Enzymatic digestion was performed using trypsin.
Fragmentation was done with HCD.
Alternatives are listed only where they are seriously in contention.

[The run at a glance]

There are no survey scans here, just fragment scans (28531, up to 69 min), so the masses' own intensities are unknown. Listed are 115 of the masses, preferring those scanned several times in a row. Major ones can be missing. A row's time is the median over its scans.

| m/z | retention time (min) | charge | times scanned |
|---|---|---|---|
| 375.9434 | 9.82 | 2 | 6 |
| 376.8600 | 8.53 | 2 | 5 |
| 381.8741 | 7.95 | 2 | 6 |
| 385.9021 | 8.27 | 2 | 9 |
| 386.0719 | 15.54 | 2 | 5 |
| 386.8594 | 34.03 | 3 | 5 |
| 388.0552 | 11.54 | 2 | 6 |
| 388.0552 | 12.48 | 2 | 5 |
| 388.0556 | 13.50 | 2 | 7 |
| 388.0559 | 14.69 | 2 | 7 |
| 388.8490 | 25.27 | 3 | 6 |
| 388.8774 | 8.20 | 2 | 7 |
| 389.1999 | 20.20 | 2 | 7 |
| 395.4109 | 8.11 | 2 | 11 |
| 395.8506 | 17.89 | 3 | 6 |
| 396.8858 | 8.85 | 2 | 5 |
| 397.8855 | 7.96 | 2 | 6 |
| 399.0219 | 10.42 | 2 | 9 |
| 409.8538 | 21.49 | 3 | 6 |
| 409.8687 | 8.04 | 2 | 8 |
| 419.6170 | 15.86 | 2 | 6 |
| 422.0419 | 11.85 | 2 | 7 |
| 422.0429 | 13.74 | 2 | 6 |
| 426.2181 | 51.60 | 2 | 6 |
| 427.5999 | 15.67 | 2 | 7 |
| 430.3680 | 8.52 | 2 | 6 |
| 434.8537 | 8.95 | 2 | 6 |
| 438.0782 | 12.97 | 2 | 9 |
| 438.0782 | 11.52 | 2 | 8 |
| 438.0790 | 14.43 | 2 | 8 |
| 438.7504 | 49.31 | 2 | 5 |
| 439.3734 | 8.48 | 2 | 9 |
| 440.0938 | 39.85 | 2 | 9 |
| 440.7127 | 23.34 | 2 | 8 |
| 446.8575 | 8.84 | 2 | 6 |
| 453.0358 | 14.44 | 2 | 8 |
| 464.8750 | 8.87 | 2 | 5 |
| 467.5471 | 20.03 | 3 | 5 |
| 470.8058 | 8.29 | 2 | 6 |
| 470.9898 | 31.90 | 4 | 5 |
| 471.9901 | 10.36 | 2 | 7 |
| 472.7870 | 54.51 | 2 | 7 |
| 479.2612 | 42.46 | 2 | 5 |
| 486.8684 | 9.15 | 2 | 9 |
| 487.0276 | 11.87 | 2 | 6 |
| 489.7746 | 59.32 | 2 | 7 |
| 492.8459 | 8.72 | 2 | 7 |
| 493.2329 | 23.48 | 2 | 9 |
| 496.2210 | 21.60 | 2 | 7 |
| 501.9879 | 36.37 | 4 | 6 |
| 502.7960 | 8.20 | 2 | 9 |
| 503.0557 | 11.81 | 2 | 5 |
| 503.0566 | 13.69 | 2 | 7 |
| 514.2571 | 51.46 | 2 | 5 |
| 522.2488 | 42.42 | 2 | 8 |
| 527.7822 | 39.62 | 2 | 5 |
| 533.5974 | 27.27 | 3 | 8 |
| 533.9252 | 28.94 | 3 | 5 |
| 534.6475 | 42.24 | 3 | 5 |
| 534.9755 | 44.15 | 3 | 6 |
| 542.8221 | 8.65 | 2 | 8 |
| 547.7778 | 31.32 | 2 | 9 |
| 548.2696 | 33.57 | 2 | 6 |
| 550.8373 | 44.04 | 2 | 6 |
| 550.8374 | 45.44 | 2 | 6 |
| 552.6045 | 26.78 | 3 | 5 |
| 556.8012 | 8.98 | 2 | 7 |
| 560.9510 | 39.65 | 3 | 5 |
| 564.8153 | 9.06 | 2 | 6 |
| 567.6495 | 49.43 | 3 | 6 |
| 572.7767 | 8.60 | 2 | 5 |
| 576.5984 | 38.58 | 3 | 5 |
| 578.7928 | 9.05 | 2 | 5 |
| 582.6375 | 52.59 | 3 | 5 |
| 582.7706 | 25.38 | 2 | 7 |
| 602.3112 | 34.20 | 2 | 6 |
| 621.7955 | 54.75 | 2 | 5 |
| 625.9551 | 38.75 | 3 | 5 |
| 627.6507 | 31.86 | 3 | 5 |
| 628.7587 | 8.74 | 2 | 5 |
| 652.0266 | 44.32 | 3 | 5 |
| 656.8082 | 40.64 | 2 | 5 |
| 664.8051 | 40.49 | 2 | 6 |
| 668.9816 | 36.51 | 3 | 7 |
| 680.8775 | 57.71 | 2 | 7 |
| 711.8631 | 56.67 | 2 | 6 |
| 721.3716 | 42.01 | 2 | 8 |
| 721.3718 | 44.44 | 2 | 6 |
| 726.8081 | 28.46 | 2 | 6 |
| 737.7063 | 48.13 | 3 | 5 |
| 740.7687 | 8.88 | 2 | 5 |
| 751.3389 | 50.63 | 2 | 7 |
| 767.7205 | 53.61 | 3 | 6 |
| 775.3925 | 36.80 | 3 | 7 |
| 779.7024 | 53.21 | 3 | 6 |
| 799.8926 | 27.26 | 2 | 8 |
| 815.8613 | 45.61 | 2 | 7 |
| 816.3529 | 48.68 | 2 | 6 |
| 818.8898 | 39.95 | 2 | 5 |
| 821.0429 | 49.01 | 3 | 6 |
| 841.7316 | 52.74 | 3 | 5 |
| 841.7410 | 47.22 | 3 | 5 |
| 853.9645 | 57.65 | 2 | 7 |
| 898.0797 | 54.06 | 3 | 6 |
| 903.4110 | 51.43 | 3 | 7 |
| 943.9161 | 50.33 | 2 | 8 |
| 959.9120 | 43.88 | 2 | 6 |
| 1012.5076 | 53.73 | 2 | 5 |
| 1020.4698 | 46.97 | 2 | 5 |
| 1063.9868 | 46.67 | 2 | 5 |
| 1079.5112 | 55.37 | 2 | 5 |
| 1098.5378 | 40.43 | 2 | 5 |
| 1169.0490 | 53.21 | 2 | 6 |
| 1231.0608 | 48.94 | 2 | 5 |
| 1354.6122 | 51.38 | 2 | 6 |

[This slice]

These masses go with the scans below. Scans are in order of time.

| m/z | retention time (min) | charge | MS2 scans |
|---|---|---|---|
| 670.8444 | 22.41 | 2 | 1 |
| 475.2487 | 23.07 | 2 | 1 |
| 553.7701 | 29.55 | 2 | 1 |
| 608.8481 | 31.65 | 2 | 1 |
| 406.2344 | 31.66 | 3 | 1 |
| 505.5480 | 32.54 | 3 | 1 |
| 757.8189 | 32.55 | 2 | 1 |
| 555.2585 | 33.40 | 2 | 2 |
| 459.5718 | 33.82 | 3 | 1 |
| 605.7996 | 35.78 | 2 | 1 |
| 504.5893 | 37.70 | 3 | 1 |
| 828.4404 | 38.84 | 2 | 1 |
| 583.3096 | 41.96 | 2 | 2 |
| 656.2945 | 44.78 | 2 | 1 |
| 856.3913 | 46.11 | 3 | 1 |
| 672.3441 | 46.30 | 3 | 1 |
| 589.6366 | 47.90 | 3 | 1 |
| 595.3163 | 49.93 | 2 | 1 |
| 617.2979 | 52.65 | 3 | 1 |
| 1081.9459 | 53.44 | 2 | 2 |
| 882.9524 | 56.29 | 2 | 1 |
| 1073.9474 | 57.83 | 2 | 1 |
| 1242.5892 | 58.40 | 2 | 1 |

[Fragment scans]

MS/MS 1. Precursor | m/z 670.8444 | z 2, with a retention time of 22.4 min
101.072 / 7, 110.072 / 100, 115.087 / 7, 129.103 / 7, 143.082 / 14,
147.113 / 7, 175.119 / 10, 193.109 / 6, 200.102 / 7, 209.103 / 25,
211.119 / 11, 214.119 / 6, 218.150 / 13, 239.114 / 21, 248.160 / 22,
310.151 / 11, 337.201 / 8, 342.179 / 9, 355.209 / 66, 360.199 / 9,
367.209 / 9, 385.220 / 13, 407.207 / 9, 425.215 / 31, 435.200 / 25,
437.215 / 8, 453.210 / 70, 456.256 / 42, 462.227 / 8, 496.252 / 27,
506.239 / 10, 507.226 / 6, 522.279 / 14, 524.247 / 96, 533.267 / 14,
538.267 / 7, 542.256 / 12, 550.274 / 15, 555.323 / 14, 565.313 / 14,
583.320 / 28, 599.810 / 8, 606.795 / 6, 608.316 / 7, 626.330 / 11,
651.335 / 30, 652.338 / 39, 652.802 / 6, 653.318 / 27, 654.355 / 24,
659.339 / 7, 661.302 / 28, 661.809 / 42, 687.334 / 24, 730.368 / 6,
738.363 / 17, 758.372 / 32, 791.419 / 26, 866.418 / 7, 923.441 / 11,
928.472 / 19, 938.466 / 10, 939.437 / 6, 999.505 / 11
Labelled peaks: imm. H 110.072 | b8 758.372 | y5 583.320 | y7 791.419 | b7 687.334 | y6 654.355 | y2 248.160 | y8 928.472 | b6 550.274 | a6 522.279 | b2 143.082 | y5-18 565.313 | y3 385.220 | y12-18^2+ 626.330 | y9 999.505 | b10-18 938.466 | b4 342.179 | HAPT internal 407.207 | y3-18 367.209 | y11^2+ 599.810 | PTHT internal 437.215 | imm. Q 101.072 | y1 147.113 | b11-18^2+ 538.267 | a2 115.087 | y1-18 129.103 | a7 659.339 | b10-17 939.437 | b3 214.119
Interpretation: AAAQAHHAPTHTK
Certainty: 0.99

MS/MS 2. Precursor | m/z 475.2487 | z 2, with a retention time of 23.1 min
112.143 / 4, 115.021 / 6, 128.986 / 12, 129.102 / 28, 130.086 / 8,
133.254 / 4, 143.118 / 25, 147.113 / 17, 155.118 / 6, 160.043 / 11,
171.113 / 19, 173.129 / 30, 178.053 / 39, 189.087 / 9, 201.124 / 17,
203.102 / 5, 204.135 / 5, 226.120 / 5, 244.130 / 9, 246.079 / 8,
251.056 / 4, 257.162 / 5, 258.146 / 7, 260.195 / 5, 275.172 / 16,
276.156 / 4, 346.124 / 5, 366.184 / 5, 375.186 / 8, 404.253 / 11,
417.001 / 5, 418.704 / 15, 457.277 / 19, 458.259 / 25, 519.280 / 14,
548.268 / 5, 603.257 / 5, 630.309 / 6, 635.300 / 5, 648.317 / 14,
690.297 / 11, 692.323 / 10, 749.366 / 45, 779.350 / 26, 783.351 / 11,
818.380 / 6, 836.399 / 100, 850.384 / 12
Labelled peaks: y7 836.399 | y6 749.366 | a2 173.129 | y1-18 129.102 | y1 147.113 | b2 201.124 | y7^2+ 418.704 | y5 648.317 | y4 519.280 | y3 404.253 | ST internal 189.087 | DK internal 244.130 | y1-17 130.086 | y6^2+ 375.186 | y2-18 258.146 | y7-18 818.380 | y5-18 630.309 | y6-18^2+ 366.184 | TED internal 346.124 | y2 276.156
Interpretation: ISTEDKEK
Certainty: 0.90
Looks chimeric with: VASGSTGDQK (2+), giving b2 171.113 | y2 275.172 | y5 548.268 | y6 635.300 | y7 692.323 | y8 779.350

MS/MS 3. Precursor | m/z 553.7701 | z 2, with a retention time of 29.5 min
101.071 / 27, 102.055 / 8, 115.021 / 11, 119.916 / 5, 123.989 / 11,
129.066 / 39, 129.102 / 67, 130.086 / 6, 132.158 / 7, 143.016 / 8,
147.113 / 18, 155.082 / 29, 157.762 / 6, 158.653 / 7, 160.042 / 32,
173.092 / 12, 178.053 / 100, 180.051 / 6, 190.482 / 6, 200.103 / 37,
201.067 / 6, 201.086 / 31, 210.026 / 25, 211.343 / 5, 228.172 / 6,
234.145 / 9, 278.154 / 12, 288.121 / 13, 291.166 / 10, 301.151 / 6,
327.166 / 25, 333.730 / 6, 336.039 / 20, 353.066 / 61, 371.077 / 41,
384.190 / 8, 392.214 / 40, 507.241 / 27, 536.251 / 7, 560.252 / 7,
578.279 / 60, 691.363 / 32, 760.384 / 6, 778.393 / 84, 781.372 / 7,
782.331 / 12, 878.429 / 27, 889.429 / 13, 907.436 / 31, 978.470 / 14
Labelled peaks: y8 778.393 | y1-18 129.102 | y6 578.279 | y4 392.214 | b2 129.066 | b3 200.103 | y7 691.363 | y9 907.436 | AE internal 201.086 | a2 101.071 | y5 507.241 | y1 147.113 | y10 978.470 | AES internal 288.121 | y9-18 889.429 | AE-28 internal 173.092 | y3 291.166 | y2 234.145 | imm. E 102.055 | y1-17 130.086 | y8-18 760.384
Interpretation: GAAESIADTGSK
Certainty: 0.99

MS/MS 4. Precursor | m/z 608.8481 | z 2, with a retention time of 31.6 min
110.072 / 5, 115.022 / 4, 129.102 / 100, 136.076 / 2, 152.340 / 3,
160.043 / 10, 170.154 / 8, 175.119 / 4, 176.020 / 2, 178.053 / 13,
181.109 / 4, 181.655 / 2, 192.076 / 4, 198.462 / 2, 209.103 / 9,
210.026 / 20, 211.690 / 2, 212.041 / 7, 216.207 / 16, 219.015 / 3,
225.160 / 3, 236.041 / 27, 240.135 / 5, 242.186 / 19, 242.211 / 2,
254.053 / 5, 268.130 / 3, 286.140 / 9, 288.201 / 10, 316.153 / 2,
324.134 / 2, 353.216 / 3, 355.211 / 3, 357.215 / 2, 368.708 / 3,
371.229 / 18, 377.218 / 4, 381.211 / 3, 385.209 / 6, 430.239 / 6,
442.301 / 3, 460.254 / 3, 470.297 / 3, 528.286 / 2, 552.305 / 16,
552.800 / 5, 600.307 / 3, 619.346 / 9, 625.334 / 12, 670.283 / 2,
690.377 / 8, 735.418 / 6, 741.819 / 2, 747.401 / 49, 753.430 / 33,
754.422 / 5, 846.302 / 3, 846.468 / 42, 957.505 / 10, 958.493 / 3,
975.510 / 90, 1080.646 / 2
Labelled peaks: y9 975.510 | y7 747.401 | y8 846.468 | b2 242.186 | b3 371.229 | y10^2+ 552.305 | y2 288.201 | y9-18 957.505 | y5 619.346 | EVG internal 286.140 | y6 690.377 | y1 175.119 | b4 470.297 | y9-17 958.493 | b3-18 353.216 | b2-17 225.160 | a4 442.301 | EVG-18 internal 268.130 | KEV internal 357.215
Interpretation: LKEVGATTELR
Certainty: 0.99

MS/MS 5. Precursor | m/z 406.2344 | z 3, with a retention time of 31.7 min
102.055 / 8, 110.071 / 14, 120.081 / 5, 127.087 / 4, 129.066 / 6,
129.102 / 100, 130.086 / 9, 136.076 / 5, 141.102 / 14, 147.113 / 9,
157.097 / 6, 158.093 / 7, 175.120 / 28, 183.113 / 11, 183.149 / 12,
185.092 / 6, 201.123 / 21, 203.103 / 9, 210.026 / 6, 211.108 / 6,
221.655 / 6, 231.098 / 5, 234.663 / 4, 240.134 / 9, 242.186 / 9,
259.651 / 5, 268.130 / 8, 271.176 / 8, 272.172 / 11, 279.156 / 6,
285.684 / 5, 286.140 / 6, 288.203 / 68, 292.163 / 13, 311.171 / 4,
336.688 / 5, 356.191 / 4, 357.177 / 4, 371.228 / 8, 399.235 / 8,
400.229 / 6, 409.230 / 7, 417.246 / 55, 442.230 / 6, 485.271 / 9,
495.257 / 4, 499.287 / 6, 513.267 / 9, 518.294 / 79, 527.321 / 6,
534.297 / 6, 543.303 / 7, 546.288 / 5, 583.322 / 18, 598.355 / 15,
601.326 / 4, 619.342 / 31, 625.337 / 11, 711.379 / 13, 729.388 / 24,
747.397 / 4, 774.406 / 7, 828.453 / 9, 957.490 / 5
Same neutral mass as scan 4, in a different charge state and at about the same time. The peaks in common include scan 4's b2, b3, y1, y2, y5 and y7.
Labelled peaks: VG-28 internal 129.102 | y4 518.294 | y2 288.203 | y3 417.246 | y5 619.342 | y1 175.120 | y7-18 729.388 | b6 598.355 | b2 242.186 | TT internal 203.103 | y8-18 828.453 | y2-17 271.176 | y3-18 399.235 | imm. E 102.055 | EVG-18 internal 268.130 | b3 371.228 | y1-17 158.093 | y10-18^2+ 543.303 | b5 527.321 | prec-18^3+ 400.229 | VG internal 157.097 | EVG internal 286.140 | TT-18 internal 185.092 | GA internal 129.066 | y6-18^2+ 336.688 | y4^2+ 259.651 | TE internal 231.098 | y7 747.397 | y5-18 601.326 | EVGA internal 357.177
Interpretation: LKEVGATTELR
Certainty: 0.98

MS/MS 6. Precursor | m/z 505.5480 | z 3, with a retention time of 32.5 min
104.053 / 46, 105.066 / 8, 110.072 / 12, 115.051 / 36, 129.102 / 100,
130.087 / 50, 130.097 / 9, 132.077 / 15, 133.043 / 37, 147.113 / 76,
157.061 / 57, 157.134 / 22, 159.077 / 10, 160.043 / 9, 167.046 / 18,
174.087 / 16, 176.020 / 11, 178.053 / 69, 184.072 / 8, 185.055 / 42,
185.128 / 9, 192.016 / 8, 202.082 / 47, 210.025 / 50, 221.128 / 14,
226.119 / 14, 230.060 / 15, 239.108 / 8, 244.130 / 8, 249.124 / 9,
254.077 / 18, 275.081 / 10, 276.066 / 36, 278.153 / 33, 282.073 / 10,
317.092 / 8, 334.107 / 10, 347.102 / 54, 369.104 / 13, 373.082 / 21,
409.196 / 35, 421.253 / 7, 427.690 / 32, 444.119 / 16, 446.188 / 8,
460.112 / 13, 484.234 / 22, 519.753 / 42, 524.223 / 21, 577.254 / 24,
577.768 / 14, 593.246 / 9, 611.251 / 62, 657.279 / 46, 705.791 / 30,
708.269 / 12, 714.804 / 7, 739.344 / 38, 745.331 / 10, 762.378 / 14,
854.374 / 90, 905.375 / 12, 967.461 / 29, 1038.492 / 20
Labelled peaks: y1-18 129.102 | y7 854.374 | y1 147.113 | y5 611.251 | C(cam)DA internal 347.102 | y1-17 130.087 | b2 202.082 | imm. M 104.053 | y11^2+ 657.279 | b2-17 185.055 | y9^2+ 519.753 | y6 739.344 | imm. C(cam) 133.043 | C(cam)D internal 276.066 | y3 409.196 | y2 278.153 | y7^2+ 427.690 | y12-17^2+ 705.791 | y8 967.461 | AI-28 internal 157.134 | y8^2+ 484.234 | y4 524.223 | y9 1038.492 | a2 174.087 | b4-17 460.112 | NC(cam) internal 275.081 | SDM internal 334.107 | y5-18 593.246 | AI internal 185.128 | b2-18 184.072 | DKSD internal 446.188 | DK internal 244.130
Interpretation: SNC(cam)DAIDKSDMMK
Certainty: 0.99

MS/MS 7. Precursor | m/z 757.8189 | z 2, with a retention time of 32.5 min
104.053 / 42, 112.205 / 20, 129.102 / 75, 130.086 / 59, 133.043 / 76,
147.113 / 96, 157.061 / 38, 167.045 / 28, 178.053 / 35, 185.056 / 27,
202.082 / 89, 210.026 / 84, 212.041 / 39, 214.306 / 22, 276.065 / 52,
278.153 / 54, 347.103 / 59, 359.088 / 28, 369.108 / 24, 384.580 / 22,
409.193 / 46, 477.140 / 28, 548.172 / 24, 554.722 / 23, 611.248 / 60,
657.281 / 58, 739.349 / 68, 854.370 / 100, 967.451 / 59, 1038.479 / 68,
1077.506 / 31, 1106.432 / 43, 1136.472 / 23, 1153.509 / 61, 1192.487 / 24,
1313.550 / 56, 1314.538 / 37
Same neutral mass as scan 6, at another charge and at about the same time. Shared peaks include that scan's y2, y3, y5, y6, y7, y8, y9 and y11^2+.
Labelled peaks: y7 854.370 | y1 147.113 | b2 202.082 | imm. C(cam) 133.043 | y1-18 129.102 | y6 739.349 | y9 1038.479 | y10 1153.509 | y5 611.248 | C(cam)DA internal 347.103 | y8 967.451 | y1-17 130.086 | y11^2+ 657.281 | y11 1313.550 | y2 278.153 | C(cam)D internal 276.065 | y3 409.193 | b10 1106.432 | imm. M 104.053 | b4 477.140 | b2-17 185.056 | b5 548.172
Interpretation: SNC(cam)DAIDKSDMMK
Certainty: 0.99

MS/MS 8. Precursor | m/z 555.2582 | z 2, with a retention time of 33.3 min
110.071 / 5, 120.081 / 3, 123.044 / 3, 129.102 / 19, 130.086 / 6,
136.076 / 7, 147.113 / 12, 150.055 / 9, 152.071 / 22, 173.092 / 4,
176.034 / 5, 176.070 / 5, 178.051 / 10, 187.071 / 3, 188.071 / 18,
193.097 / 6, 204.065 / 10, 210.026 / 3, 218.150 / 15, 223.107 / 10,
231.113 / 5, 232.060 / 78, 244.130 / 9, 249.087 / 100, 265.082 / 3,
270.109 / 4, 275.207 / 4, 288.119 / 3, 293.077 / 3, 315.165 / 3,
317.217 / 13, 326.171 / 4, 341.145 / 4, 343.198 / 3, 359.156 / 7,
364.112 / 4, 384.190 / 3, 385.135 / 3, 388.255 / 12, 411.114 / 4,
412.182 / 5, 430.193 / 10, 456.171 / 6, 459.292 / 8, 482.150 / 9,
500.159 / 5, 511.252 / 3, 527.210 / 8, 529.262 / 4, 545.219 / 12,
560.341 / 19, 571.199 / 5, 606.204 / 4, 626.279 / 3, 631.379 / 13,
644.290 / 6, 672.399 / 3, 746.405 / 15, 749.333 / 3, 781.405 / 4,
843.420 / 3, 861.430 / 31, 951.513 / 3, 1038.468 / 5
Labelled peaks: no ion series assigned
Interpretation: not identified

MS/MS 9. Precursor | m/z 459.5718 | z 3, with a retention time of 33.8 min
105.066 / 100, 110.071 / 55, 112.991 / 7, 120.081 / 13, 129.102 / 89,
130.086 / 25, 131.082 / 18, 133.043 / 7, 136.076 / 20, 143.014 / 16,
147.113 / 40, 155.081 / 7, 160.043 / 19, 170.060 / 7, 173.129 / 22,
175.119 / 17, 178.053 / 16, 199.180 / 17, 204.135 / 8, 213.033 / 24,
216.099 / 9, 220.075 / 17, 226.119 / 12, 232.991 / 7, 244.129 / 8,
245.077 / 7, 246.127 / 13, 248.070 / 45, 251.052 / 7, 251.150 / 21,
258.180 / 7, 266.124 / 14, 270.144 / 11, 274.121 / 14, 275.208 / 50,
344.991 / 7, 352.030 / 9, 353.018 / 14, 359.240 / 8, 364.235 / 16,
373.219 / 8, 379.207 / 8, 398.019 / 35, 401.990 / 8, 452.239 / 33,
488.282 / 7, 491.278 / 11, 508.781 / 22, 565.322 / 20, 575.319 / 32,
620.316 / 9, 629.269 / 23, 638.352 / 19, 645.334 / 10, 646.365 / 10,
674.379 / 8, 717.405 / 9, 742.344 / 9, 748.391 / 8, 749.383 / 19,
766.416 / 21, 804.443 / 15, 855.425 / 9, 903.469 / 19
Labelled peaks: y1-18 129.102 | imm. H 110.071 | y2 275.208 | b2 248.070 | y1 147.113 | y7^2+ 452.239 | y1-17 130.086 | y8^2+ 508.781 | y6 766.416 | y9^2+ 565.322 | y6-17 749.383 | y7 903.469 | y5 638.352 | a2 220.075 | LLH internal 364.235 | imm. F 120.081 | y4 491.278 | y10^2+ 645.334 | LHQ internal 379.207 | y2-17 258.180 | imm. C(cam) 133.043
Interpretation: SC(cam)LLHQFTDKK
Certainty: 0.99

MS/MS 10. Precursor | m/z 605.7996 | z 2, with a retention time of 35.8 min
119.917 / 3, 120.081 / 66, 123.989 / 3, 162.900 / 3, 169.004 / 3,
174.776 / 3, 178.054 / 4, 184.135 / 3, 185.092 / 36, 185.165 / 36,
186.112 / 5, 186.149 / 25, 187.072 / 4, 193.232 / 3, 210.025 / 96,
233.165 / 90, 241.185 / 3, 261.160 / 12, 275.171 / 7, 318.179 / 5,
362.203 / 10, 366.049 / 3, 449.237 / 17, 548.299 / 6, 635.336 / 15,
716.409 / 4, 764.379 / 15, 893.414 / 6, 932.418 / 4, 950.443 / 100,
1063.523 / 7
Labelled peaks: y10 950.443 | a2 233.165 | imm. F 120.081 | y5 449.237 | y7 635.336 | y8 764.379 | b2 261.160 | y4 362.203 | y11 1063.523 | y3 275.171 | y9 893.414 | y6 548.299 | b3 318.179 | y10-18 932.418 | GE internal 187.072
Interpretation: FIGEESVSSGAK
Certainty: 0.99

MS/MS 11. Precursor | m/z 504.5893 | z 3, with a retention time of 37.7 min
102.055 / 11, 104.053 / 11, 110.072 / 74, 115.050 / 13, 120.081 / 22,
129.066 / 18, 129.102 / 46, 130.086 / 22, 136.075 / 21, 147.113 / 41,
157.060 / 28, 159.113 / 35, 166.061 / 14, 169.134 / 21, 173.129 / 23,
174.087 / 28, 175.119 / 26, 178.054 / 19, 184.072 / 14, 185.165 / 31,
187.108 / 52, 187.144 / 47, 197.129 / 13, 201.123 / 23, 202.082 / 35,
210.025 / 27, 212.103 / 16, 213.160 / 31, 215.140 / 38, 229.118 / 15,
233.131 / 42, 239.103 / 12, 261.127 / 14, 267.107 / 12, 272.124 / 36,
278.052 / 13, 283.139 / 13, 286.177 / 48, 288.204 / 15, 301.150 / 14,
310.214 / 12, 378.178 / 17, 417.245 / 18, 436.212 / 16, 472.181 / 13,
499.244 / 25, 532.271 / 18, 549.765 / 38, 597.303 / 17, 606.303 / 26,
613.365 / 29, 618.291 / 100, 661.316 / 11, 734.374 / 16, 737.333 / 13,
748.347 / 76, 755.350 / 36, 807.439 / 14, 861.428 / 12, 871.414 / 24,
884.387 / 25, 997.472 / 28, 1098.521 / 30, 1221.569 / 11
Labelled peaks: y5 618.291 | imm. H 110.072 | y1-18 129.102 | y1 147.113 | y9^2+ 549.765 | y6 755.350 | b2 202.082 | y9 1098.521 | y8 997.472 | a2 174.087 | y10^2+ 606.303 | y8^2+ 499.244 | y7 884.387 | y1-17 130.086 | y6^2+ 378.178 | y10-18^2+ 597.303 | b3 301.150 | b2-18 184.072 | y6-18 737.333 | b3-18 283.139 | imm. E 102.055 | imm. M 104.053
Interpretation: NSVLTLEHPNMEK
Certainty: 0.99

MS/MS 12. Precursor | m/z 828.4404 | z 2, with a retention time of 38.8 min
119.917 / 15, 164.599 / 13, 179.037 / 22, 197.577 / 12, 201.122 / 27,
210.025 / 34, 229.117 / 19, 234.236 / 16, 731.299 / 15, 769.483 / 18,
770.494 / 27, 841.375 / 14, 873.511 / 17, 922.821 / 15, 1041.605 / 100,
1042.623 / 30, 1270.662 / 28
Labelled peaks: y9 1041.605 | a2 201.122 | b2 229.117 | y7 873.511
Interpretation: DLRN(deam)DPATINELRK
Certainty: 0.40
Next best: DLRNDPATINELRK at M+1 0.05
The extra dalton could be deamidation or an isotope peak.

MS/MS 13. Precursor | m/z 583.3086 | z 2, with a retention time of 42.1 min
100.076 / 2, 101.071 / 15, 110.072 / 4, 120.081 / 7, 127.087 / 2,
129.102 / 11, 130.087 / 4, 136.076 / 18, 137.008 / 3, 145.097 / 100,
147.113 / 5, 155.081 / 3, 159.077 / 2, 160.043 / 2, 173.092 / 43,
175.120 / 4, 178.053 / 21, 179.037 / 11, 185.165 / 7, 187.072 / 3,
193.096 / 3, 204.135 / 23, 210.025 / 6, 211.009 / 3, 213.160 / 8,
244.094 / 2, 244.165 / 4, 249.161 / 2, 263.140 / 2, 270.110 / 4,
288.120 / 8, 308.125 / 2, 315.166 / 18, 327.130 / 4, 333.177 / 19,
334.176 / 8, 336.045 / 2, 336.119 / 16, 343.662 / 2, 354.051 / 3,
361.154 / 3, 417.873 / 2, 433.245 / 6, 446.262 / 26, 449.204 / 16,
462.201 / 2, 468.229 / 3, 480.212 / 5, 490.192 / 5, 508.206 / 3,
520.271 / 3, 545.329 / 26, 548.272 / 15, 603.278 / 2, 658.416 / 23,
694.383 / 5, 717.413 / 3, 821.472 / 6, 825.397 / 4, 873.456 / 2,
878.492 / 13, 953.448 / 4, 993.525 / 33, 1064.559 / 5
Labelled peaks: a2 145.097 | b2 173.092 | y9 993.525 | y4 446.262 | y5 545.329 | y2 204.135 | y6 658.416 | y3 333.177 | imm. Y 136.076 | y3-18 315.166 | DGY internal 336.119 | DGYI internal 449.204 | y8 878.492 | y1-18 129.102 | GYI internal 334.176 | b3 288.120 | IV internal 213.160 | IV-28 internal 185.165 | GYIV internal 433.245 | y7 821.472 | b5-18 490.192 | y1 147.113 | y10 1064.559 | a5 480.212 | y1-17 130.087 | b3-18 270.110 | b4-18 327.130 | b5 508.206 | AD internal 187.072 | b2-18 155.081 | AD-28 internal 159.077 | b6-18 603.278 | ADG internal 244.094
Interpretation: TADGYIVIEGK
Certainty: 0.99

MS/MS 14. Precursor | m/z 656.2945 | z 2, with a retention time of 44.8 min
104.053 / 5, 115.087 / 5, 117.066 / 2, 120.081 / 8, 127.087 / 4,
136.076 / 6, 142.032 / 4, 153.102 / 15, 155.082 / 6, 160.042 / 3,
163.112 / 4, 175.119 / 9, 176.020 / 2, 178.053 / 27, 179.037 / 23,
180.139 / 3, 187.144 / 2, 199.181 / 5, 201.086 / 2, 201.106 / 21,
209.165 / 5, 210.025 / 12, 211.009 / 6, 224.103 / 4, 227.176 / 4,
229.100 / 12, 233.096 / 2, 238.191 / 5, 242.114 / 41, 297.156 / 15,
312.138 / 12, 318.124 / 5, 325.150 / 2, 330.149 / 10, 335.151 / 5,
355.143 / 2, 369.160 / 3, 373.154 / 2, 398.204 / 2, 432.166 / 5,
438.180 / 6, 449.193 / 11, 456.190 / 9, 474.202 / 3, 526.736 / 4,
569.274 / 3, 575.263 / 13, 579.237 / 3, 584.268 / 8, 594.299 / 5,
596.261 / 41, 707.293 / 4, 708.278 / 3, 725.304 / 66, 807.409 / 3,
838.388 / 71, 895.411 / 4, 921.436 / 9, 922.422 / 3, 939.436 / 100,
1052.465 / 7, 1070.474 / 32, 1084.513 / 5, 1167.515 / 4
Labelled peaks: y7 939.436 | y6 838.388 | y5 725.304 | b3 242.114 | y4 596.261 | y8 1070.474 | PM-28 internal 201.106 | y9-18^2+ 575.263 | PMT-18 internal 312.138 | PM internal 229.100 | y3 449.193 | PMT internal 330.149 | b5-18 456.190 | y1 175.119 | y9^2+ 584.268 | imm. F 120.081 | y8-18 1052.465 | GP internal 155.082 | imm. M 104.053 | y3-17 432.166 | y2-17 318.124 | y2 335.151 | y8-18^2+ 526.736 | y5-18 707.293 | GP-28 internal 127.087 | b3-18 224.103 | y4-17 579.237 | b6-18 569.274 | b5 474.202 | y5-17 708.278 | b4-18 355.143 | MT internal 233.096 | b4 373.154 | a2 117.066
Interpretation: SGPMTLEFNC(cam)R
Certainty: 0.99

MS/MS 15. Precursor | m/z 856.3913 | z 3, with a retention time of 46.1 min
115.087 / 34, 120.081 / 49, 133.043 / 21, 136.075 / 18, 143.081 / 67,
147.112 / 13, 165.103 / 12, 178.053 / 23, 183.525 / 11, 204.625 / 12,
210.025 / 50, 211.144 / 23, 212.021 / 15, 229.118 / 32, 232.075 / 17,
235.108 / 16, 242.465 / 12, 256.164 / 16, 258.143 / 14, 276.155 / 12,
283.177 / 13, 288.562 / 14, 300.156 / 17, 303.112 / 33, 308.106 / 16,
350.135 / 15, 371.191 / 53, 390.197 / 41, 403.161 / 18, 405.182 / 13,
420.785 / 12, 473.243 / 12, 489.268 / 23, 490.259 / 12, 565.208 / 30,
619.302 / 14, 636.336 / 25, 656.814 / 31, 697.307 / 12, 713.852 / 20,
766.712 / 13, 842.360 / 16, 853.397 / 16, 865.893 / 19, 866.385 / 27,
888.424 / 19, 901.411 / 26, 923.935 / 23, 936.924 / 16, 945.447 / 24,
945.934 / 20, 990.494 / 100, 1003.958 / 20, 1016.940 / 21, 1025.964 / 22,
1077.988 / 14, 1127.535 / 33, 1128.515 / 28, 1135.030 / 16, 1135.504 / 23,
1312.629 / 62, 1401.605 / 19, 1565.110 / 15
Labelled peaks: y8 990.494 | b2 143.081 | b4 371.191 | imm. F 120.081 | y3 390.197 | a2 115.087 | C(cam)AA internal 303.112 | y9 1127.535 | LD internal 229.118 | y15-17^2+ 901.411 | y5 636.336 | y16^2+ 945.447 | y4 489.268 | y17-17^2+ 1016.940 | imm. C(cam) 133.043 | y14-17^2+ 865.893 | imm. Y 136.075 | ALD internal 300.156 | C(cam)A internal 232.075 | FC(cam) internal 308.106 | y16-17^2+ 936.924 | AY internal 235.108 | b3 256.164 | AYD internal 350.135 | y5-17 619.302 | y2-18 258.143 | y1 147.112 | y2 276.155
Interpretation: AALDFC(cam)AAYDRGQ(deam)HPQEFVNEK
Certainty: 0.80
Next best: AALDFC(cam)AAYDRGQHPQEFVNEK at M+1 0.05
The extra dalton could be deamidation or an isotope peak.

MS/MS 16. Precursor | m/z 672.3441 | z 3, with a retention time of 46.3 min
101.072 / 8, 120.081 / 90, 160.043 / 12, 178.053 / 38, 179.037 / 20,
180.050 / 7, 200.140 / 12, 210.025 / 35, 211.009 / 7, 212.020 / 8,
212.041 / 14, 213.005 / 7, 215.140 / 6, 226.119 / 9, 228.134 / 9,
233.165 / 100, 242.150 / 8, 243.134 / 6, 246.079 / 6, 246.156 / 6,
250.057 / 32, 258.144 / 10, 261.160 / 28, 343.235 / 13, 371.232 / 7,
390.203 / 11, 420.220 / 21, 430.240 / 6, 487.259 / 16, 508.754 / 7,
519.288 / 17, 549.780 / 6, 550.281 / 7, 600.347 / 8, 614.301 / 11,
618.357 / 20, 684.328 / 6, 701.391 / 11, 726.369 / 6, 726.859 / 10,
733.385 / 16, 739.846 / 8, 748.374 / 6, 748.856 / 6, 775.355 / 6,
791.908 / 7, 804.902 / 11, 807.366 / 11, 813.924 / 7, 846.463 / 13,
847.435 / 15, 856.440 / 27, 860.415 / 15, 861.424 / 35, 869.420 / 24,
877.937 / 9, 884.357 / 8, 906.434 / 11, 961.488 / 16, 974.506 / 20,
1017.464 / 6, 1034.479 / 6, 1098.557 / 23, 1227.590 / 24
Labelled peaks: a2 233.165 | imm. F 120.081 | b15-18^2+ 861.424 | b2 261.160 | y15-17^2+ 869.420 | y11 1227.590 | y10 1098.557 | y4 420.220 | y6 618.357 | y5 519.288 | y9 961.488 | y7 733.385 | y8 846.463 | b3 390.203 | y14-17^2+ 804.902 | y11^2+ 614.301 | y15^2+ 877.937 | y6-18 600.347 | y10^2+ iso1 550.281 | y10^2+ 549.780 | IE-28 internal 215.140 | IE internal 243.134
Interpretation: FIELQ(deam)REHDLDVVSGTR
Certainty: 0.90

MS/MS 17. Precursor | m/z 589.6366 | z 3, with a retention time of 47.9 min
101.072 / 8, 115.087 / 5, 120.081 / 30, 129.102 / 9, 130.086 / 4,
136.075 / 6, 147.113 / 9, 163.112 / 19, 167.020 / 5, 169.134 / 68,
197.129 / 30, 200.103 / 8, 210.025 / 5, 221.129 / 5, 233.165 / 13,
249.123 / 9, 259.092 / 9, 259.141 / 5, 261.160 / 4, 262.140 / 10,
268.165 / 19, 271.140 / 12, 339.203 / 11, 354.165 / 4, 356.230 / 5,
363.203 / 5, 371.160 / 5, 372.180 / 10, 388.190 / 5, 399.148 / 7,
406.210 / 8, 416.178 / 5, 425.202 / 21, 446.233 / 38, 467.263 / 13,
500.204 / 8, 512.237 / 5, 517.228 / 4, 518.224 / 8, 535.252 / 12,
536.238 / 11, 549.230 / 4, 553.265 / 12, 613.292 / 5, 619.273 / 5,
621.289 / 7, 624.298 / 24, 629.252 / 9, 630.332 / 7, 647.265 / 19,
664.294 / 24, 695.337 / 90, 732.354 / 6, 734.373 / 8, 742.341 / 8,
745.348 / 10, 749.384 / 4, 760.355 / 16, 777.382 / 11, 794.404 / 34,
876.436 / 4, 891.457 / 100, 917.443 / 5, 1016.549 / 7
Labelled peaks: y8 891.457 | y6 695.337 | VP-28 internal 169.134 | y8^2+ 446.233 | y7 794.404 | VP internal 197.129 | imm. F 120.081 | y5 624.298 | b5 664.294 | y3 425.202 | PVA internal 268.165 | b5-17 647.265 | b6-17 760.355 | PVAAQ internal 467.263 | b4 535.252 | AAQ internal 271.140 | y4 553.265 | b6 777.382 | y4-17 536.238 | PVAA internal 339.203 | EEI internal 372.180 | y2 262.140 | EE internal 259.092 | y1-18 129.102 | y1 147.113 | b2 249.123 | b3 406.210 | imm. Q 101.072 | b4-17 518.224 | AQ internal 200.103 | imm. Y 136.075 | TR(cit) internal 259.141 | a2 221.129 | R(cit)EE internal 416.178 | a6 749.384 | TR(cit)EE internal 517.228 | EEI-18 internal 354.165 | y1-17 130.086
Interpretation: FTR(cit)EEIVPVAAQYDK
Certainty: 0.90

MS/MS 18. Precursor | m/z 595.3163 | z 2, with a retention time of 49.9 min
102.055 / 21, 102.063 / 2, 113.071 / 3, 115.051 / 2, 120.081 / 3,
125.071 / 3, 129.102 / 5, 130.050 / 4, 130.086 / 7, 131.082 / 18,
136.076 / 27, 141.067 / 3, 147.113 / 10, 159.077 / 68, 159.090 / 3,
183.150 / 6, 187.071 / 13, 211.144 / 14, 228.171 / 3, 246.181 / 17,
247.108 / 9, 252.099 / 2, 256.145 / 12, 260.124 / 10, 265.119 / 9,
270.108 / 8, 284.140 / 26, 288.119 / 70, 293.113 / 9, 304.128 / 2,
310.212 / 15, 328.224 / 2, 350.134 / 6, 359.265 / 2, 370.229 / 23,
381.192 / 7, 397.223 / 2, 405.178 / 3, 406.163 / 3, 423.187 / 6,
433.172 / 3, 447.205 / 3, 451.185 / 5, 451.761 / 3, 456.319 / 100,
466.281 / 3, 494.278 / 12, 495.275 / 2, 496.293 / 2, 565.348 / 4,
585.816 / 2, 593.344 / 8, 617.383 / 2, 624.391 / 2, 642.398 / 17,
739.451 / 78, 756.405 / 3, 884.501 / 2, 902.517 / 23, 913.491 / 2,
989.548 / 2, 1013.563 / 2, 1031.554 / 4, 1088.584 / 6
Labelled peaks: y4 456.319 | y6 739.451 | b3 288.119 | b2 159.077 | imm. Y 136.076 | PW internal 284.140 | y7 902.517 | y6^2+ 370.229 | imm. E 102.055 | a2 131.082 | y2 246.181 | y5 642.398 | PIV internal 310.212 | PI internal 211.144 | GE internal 187.071 | PW-28 internal 256.145 | PWPI internal 494.278 | a3 260.124 | y1 147.113 | EY-28 internal 265.119 | EY internal 293.113 | PWPIV internal 593.344 | b3-18 270.108 | y1-17 130.086 | PWP internal 381.192 | a4 423.187 | GEY internal 350.134 | PI-28 internal 183.150 | y9 1088.584 | y1-18 129.102 | b4 451.185 | y8 1031.554 | y7^2+ 451.761 | YPW internal 447.205 | imm. W 159.090 | y2-18 228.171 | b4-18 433.172 | b2-18 141.067 | WPIV internal 496.293 | WPI internal 397.223 | y3 359.265
Interpretation: TGEYPWPIVK
Certainty: 0.99

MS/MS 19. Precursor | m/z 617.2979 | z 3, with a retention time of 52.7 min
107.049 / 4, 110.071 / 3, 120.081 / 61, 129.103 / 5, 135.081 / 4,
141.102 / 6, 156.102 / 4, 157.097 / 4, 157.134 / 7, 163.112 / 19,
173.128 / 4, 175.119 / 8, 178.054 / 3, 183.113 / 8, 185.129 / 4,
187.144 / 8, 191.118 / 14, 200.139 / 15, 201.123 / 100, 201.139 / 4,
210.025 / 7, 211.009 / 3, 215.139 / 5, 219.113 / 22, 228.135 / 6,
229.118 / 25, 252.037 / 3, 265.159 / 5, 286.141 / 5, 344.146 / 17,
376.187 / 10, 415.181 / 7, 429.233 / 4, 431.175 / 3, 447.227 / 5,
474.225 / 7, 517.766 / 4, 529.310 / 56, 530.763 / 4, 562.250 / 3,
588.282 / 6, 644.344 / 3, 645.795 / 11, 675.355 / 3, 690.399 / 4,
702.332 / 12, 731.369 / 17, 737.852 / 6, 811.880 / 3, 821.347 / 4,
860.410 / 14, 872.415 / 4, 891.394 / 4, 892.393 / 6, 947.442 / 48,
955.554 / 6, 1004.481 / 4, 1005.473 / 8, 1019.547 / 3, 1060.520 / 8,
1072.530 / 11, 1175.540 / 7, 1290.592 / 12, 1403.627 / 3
Labelled peaks: a2 201.123 | imm. F 120.081 | y4 529.310 | y8 947.442 | b2 229.118 | FA internal 219.113 | y6 731.369 | LDD internal 344.146 | FA-28 internal 191.118 | y7 860.410 | y12^2+ 702.332 | y11 1290.592 | y11^2+ 645.795 | b3 376.187 | y1 175.119 | y9 1060.520 | AL-28 internal 157.134 | y8^2+ 474.225 | y10 1175.540 | ALDD internal 415.181 | y13^2+ 737.852 | y10^2+ 588.282 | y4^2+ 265.159 | b4 447.227 | AL internal 185.129 | y9^2+ 530.763 | y5 644.344 | DDLS internal 431.175
Interpretation: DIFALDDLSESDPKER
Certainty: 0.99

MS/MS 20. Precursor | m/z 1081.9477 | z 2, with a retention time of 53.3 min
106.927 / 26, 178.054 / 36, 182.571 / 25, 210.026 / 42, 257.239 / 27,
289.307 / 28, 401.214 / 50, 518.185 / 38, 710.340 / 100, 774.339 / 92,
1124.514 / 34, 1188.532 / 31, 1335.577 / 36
Labelled peaks: y6 774.339 | y3 401.214 | b5-18 518.185 | y11 1335.577 | y10 1188.532
Interpretation: EDGSFYEFGEDIPEM(ox)PER
Certainty: 0.60

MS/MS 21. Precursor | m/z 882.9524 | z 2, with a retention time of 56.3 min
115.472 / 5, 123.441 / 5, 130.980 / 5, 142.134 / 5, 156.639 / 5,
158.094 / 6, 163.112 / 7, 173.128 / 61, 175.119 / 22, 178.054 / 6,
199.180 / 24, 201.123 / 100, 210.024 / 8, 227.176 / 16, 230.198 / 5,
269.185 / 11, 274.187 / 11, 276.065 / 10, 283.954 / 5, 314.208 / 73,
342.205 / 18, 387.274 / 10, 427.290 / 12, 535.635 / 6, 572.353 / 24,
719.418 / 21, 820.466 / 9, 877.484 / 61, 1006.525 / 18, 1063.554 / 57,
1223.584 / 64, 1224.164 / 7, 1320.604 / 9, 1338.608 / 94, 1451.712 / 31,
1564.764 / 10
Labelled peaks: b2 201.123 | y12 1338.608 | b3 314.208 | y11 1223.584 | a2 173.128 | y8 877.484 | y10 1063.554 | y13 1451.712 | y5 572.353 | IL-28 internal 199.180 | y1 175.119 | y6 719.418 | LLD internal 342.205 | y9 1006.525 | IL internal 227.176 | b4 427.290 | y2 274.187 | y14 1564.764 | DC(cam) internal 276.065 | y3 387.274 | y7 820.466 | y12-18 1320.604 | y1-17 158.094
Interpretation: SILLDC(cam)GEGTFGQLVR
Certainty: 0.99

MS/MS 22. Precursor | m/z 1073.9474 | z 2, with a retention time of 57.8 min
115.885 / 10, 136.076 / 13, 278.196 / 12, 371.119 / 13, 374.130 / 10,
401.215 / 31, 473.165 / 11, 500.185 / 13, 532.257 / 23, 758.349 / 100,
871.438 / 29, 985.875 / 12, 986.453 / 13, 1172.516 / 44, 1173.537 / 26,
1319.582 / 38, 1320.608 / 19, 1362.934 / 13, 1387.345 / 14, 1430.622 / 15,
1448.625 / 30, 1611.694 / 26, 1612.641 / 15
Labelled peaks: y6 758.349 | y10 1172.516 | y11 1319.582 | y3 401.215 | y12 1448.625 | y7 871.438 | y13 1611.694 | y4 532.257 | y12-18 1430.622 | imm. Y 136.076 | y8 986.453 | b4-18 371.119
Interpretation: EDGSFYEFGEDIPEMPER
Certainty: 0.99

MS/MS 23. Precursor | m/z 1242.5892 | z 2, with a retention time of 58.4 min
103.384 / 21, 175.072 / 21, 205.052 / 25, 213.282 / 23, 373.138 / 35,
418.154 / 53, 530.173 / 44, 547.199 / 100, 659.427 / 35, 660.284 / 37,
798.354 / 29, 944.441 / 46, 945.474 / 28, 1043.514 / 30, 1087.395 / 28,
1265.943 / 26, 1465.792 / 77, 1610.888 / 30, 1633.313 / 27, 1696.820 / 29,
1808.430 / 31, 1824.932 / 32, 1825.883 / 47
Labelled peaks: b5 547.199 | y13 1465.792 | b4 418.154 | y8 944.441 | b5-17 530.173 | b6 660.284 | DQE internal 373.138 | PLLVVH internal 659.427 | y16 1824.932 | y9 1043.514 | b2 175.072
Interpretation: SSDQEIEDDPLLVVHPNYVVDT
Certainty: 0.90

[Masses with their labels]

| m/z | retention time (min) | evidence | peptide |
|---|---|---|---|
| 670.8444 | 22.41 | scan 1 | AAAQAHHAPTHTK |
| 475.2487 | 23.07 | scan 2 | ISTEDKEK |
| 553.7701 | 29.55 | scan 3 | GAAESIADTGSK |
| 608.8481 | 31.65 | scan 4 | LKEVGATTELR |
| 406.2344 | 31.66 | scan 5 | LKEVGATTELR |
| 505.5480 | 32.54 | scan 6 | SNC(cam)DAIDKSDMMK |
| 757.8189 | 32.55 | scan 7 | SNC(cam)DAIDKSDMMK |
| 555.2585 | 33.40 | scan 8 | unknown |
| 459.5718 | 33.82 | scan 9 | SC(cam)LLHQFTDKK |
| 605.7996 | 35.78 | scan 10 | FIGEESVSSGAK |
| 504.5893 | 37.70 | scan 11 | NSVLTLEHPNMEK |
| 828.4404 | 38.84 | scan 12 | DLRN(deam)DPATINELRK (only a guess) |
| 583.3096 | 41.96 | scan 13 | TADGYIVIEGK |
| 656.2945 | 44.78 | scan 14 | SGPMTLEFNC(cam)R |
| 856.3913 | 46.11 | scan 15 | AALDFC(cam)AAYDRGQ(deam)HPQEFVNEK (uncertain) |
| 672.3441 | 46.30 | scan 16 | FIELQ(deam)REHDLDVVSGTR |
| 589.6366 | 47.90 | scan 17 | FTR(cit)EEIVPVAAQYDK |
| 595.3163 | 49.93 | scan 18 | TGEYPWPIVK |
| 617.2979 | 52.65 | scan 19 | DIFALDDLSESDPKER |
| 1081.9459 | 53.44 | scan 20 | EDGSFYEFGEDIPEM(ox)PER (uncertain) |
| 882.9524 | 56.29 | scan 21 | SILLDC(cam)GEGTFGQLVR |
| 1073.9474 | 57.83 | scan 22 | EDGSFYEFGEDIPEMPER |
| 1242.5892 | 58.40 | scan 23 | SSDQEIEDDPLLVVHPNYVVDT |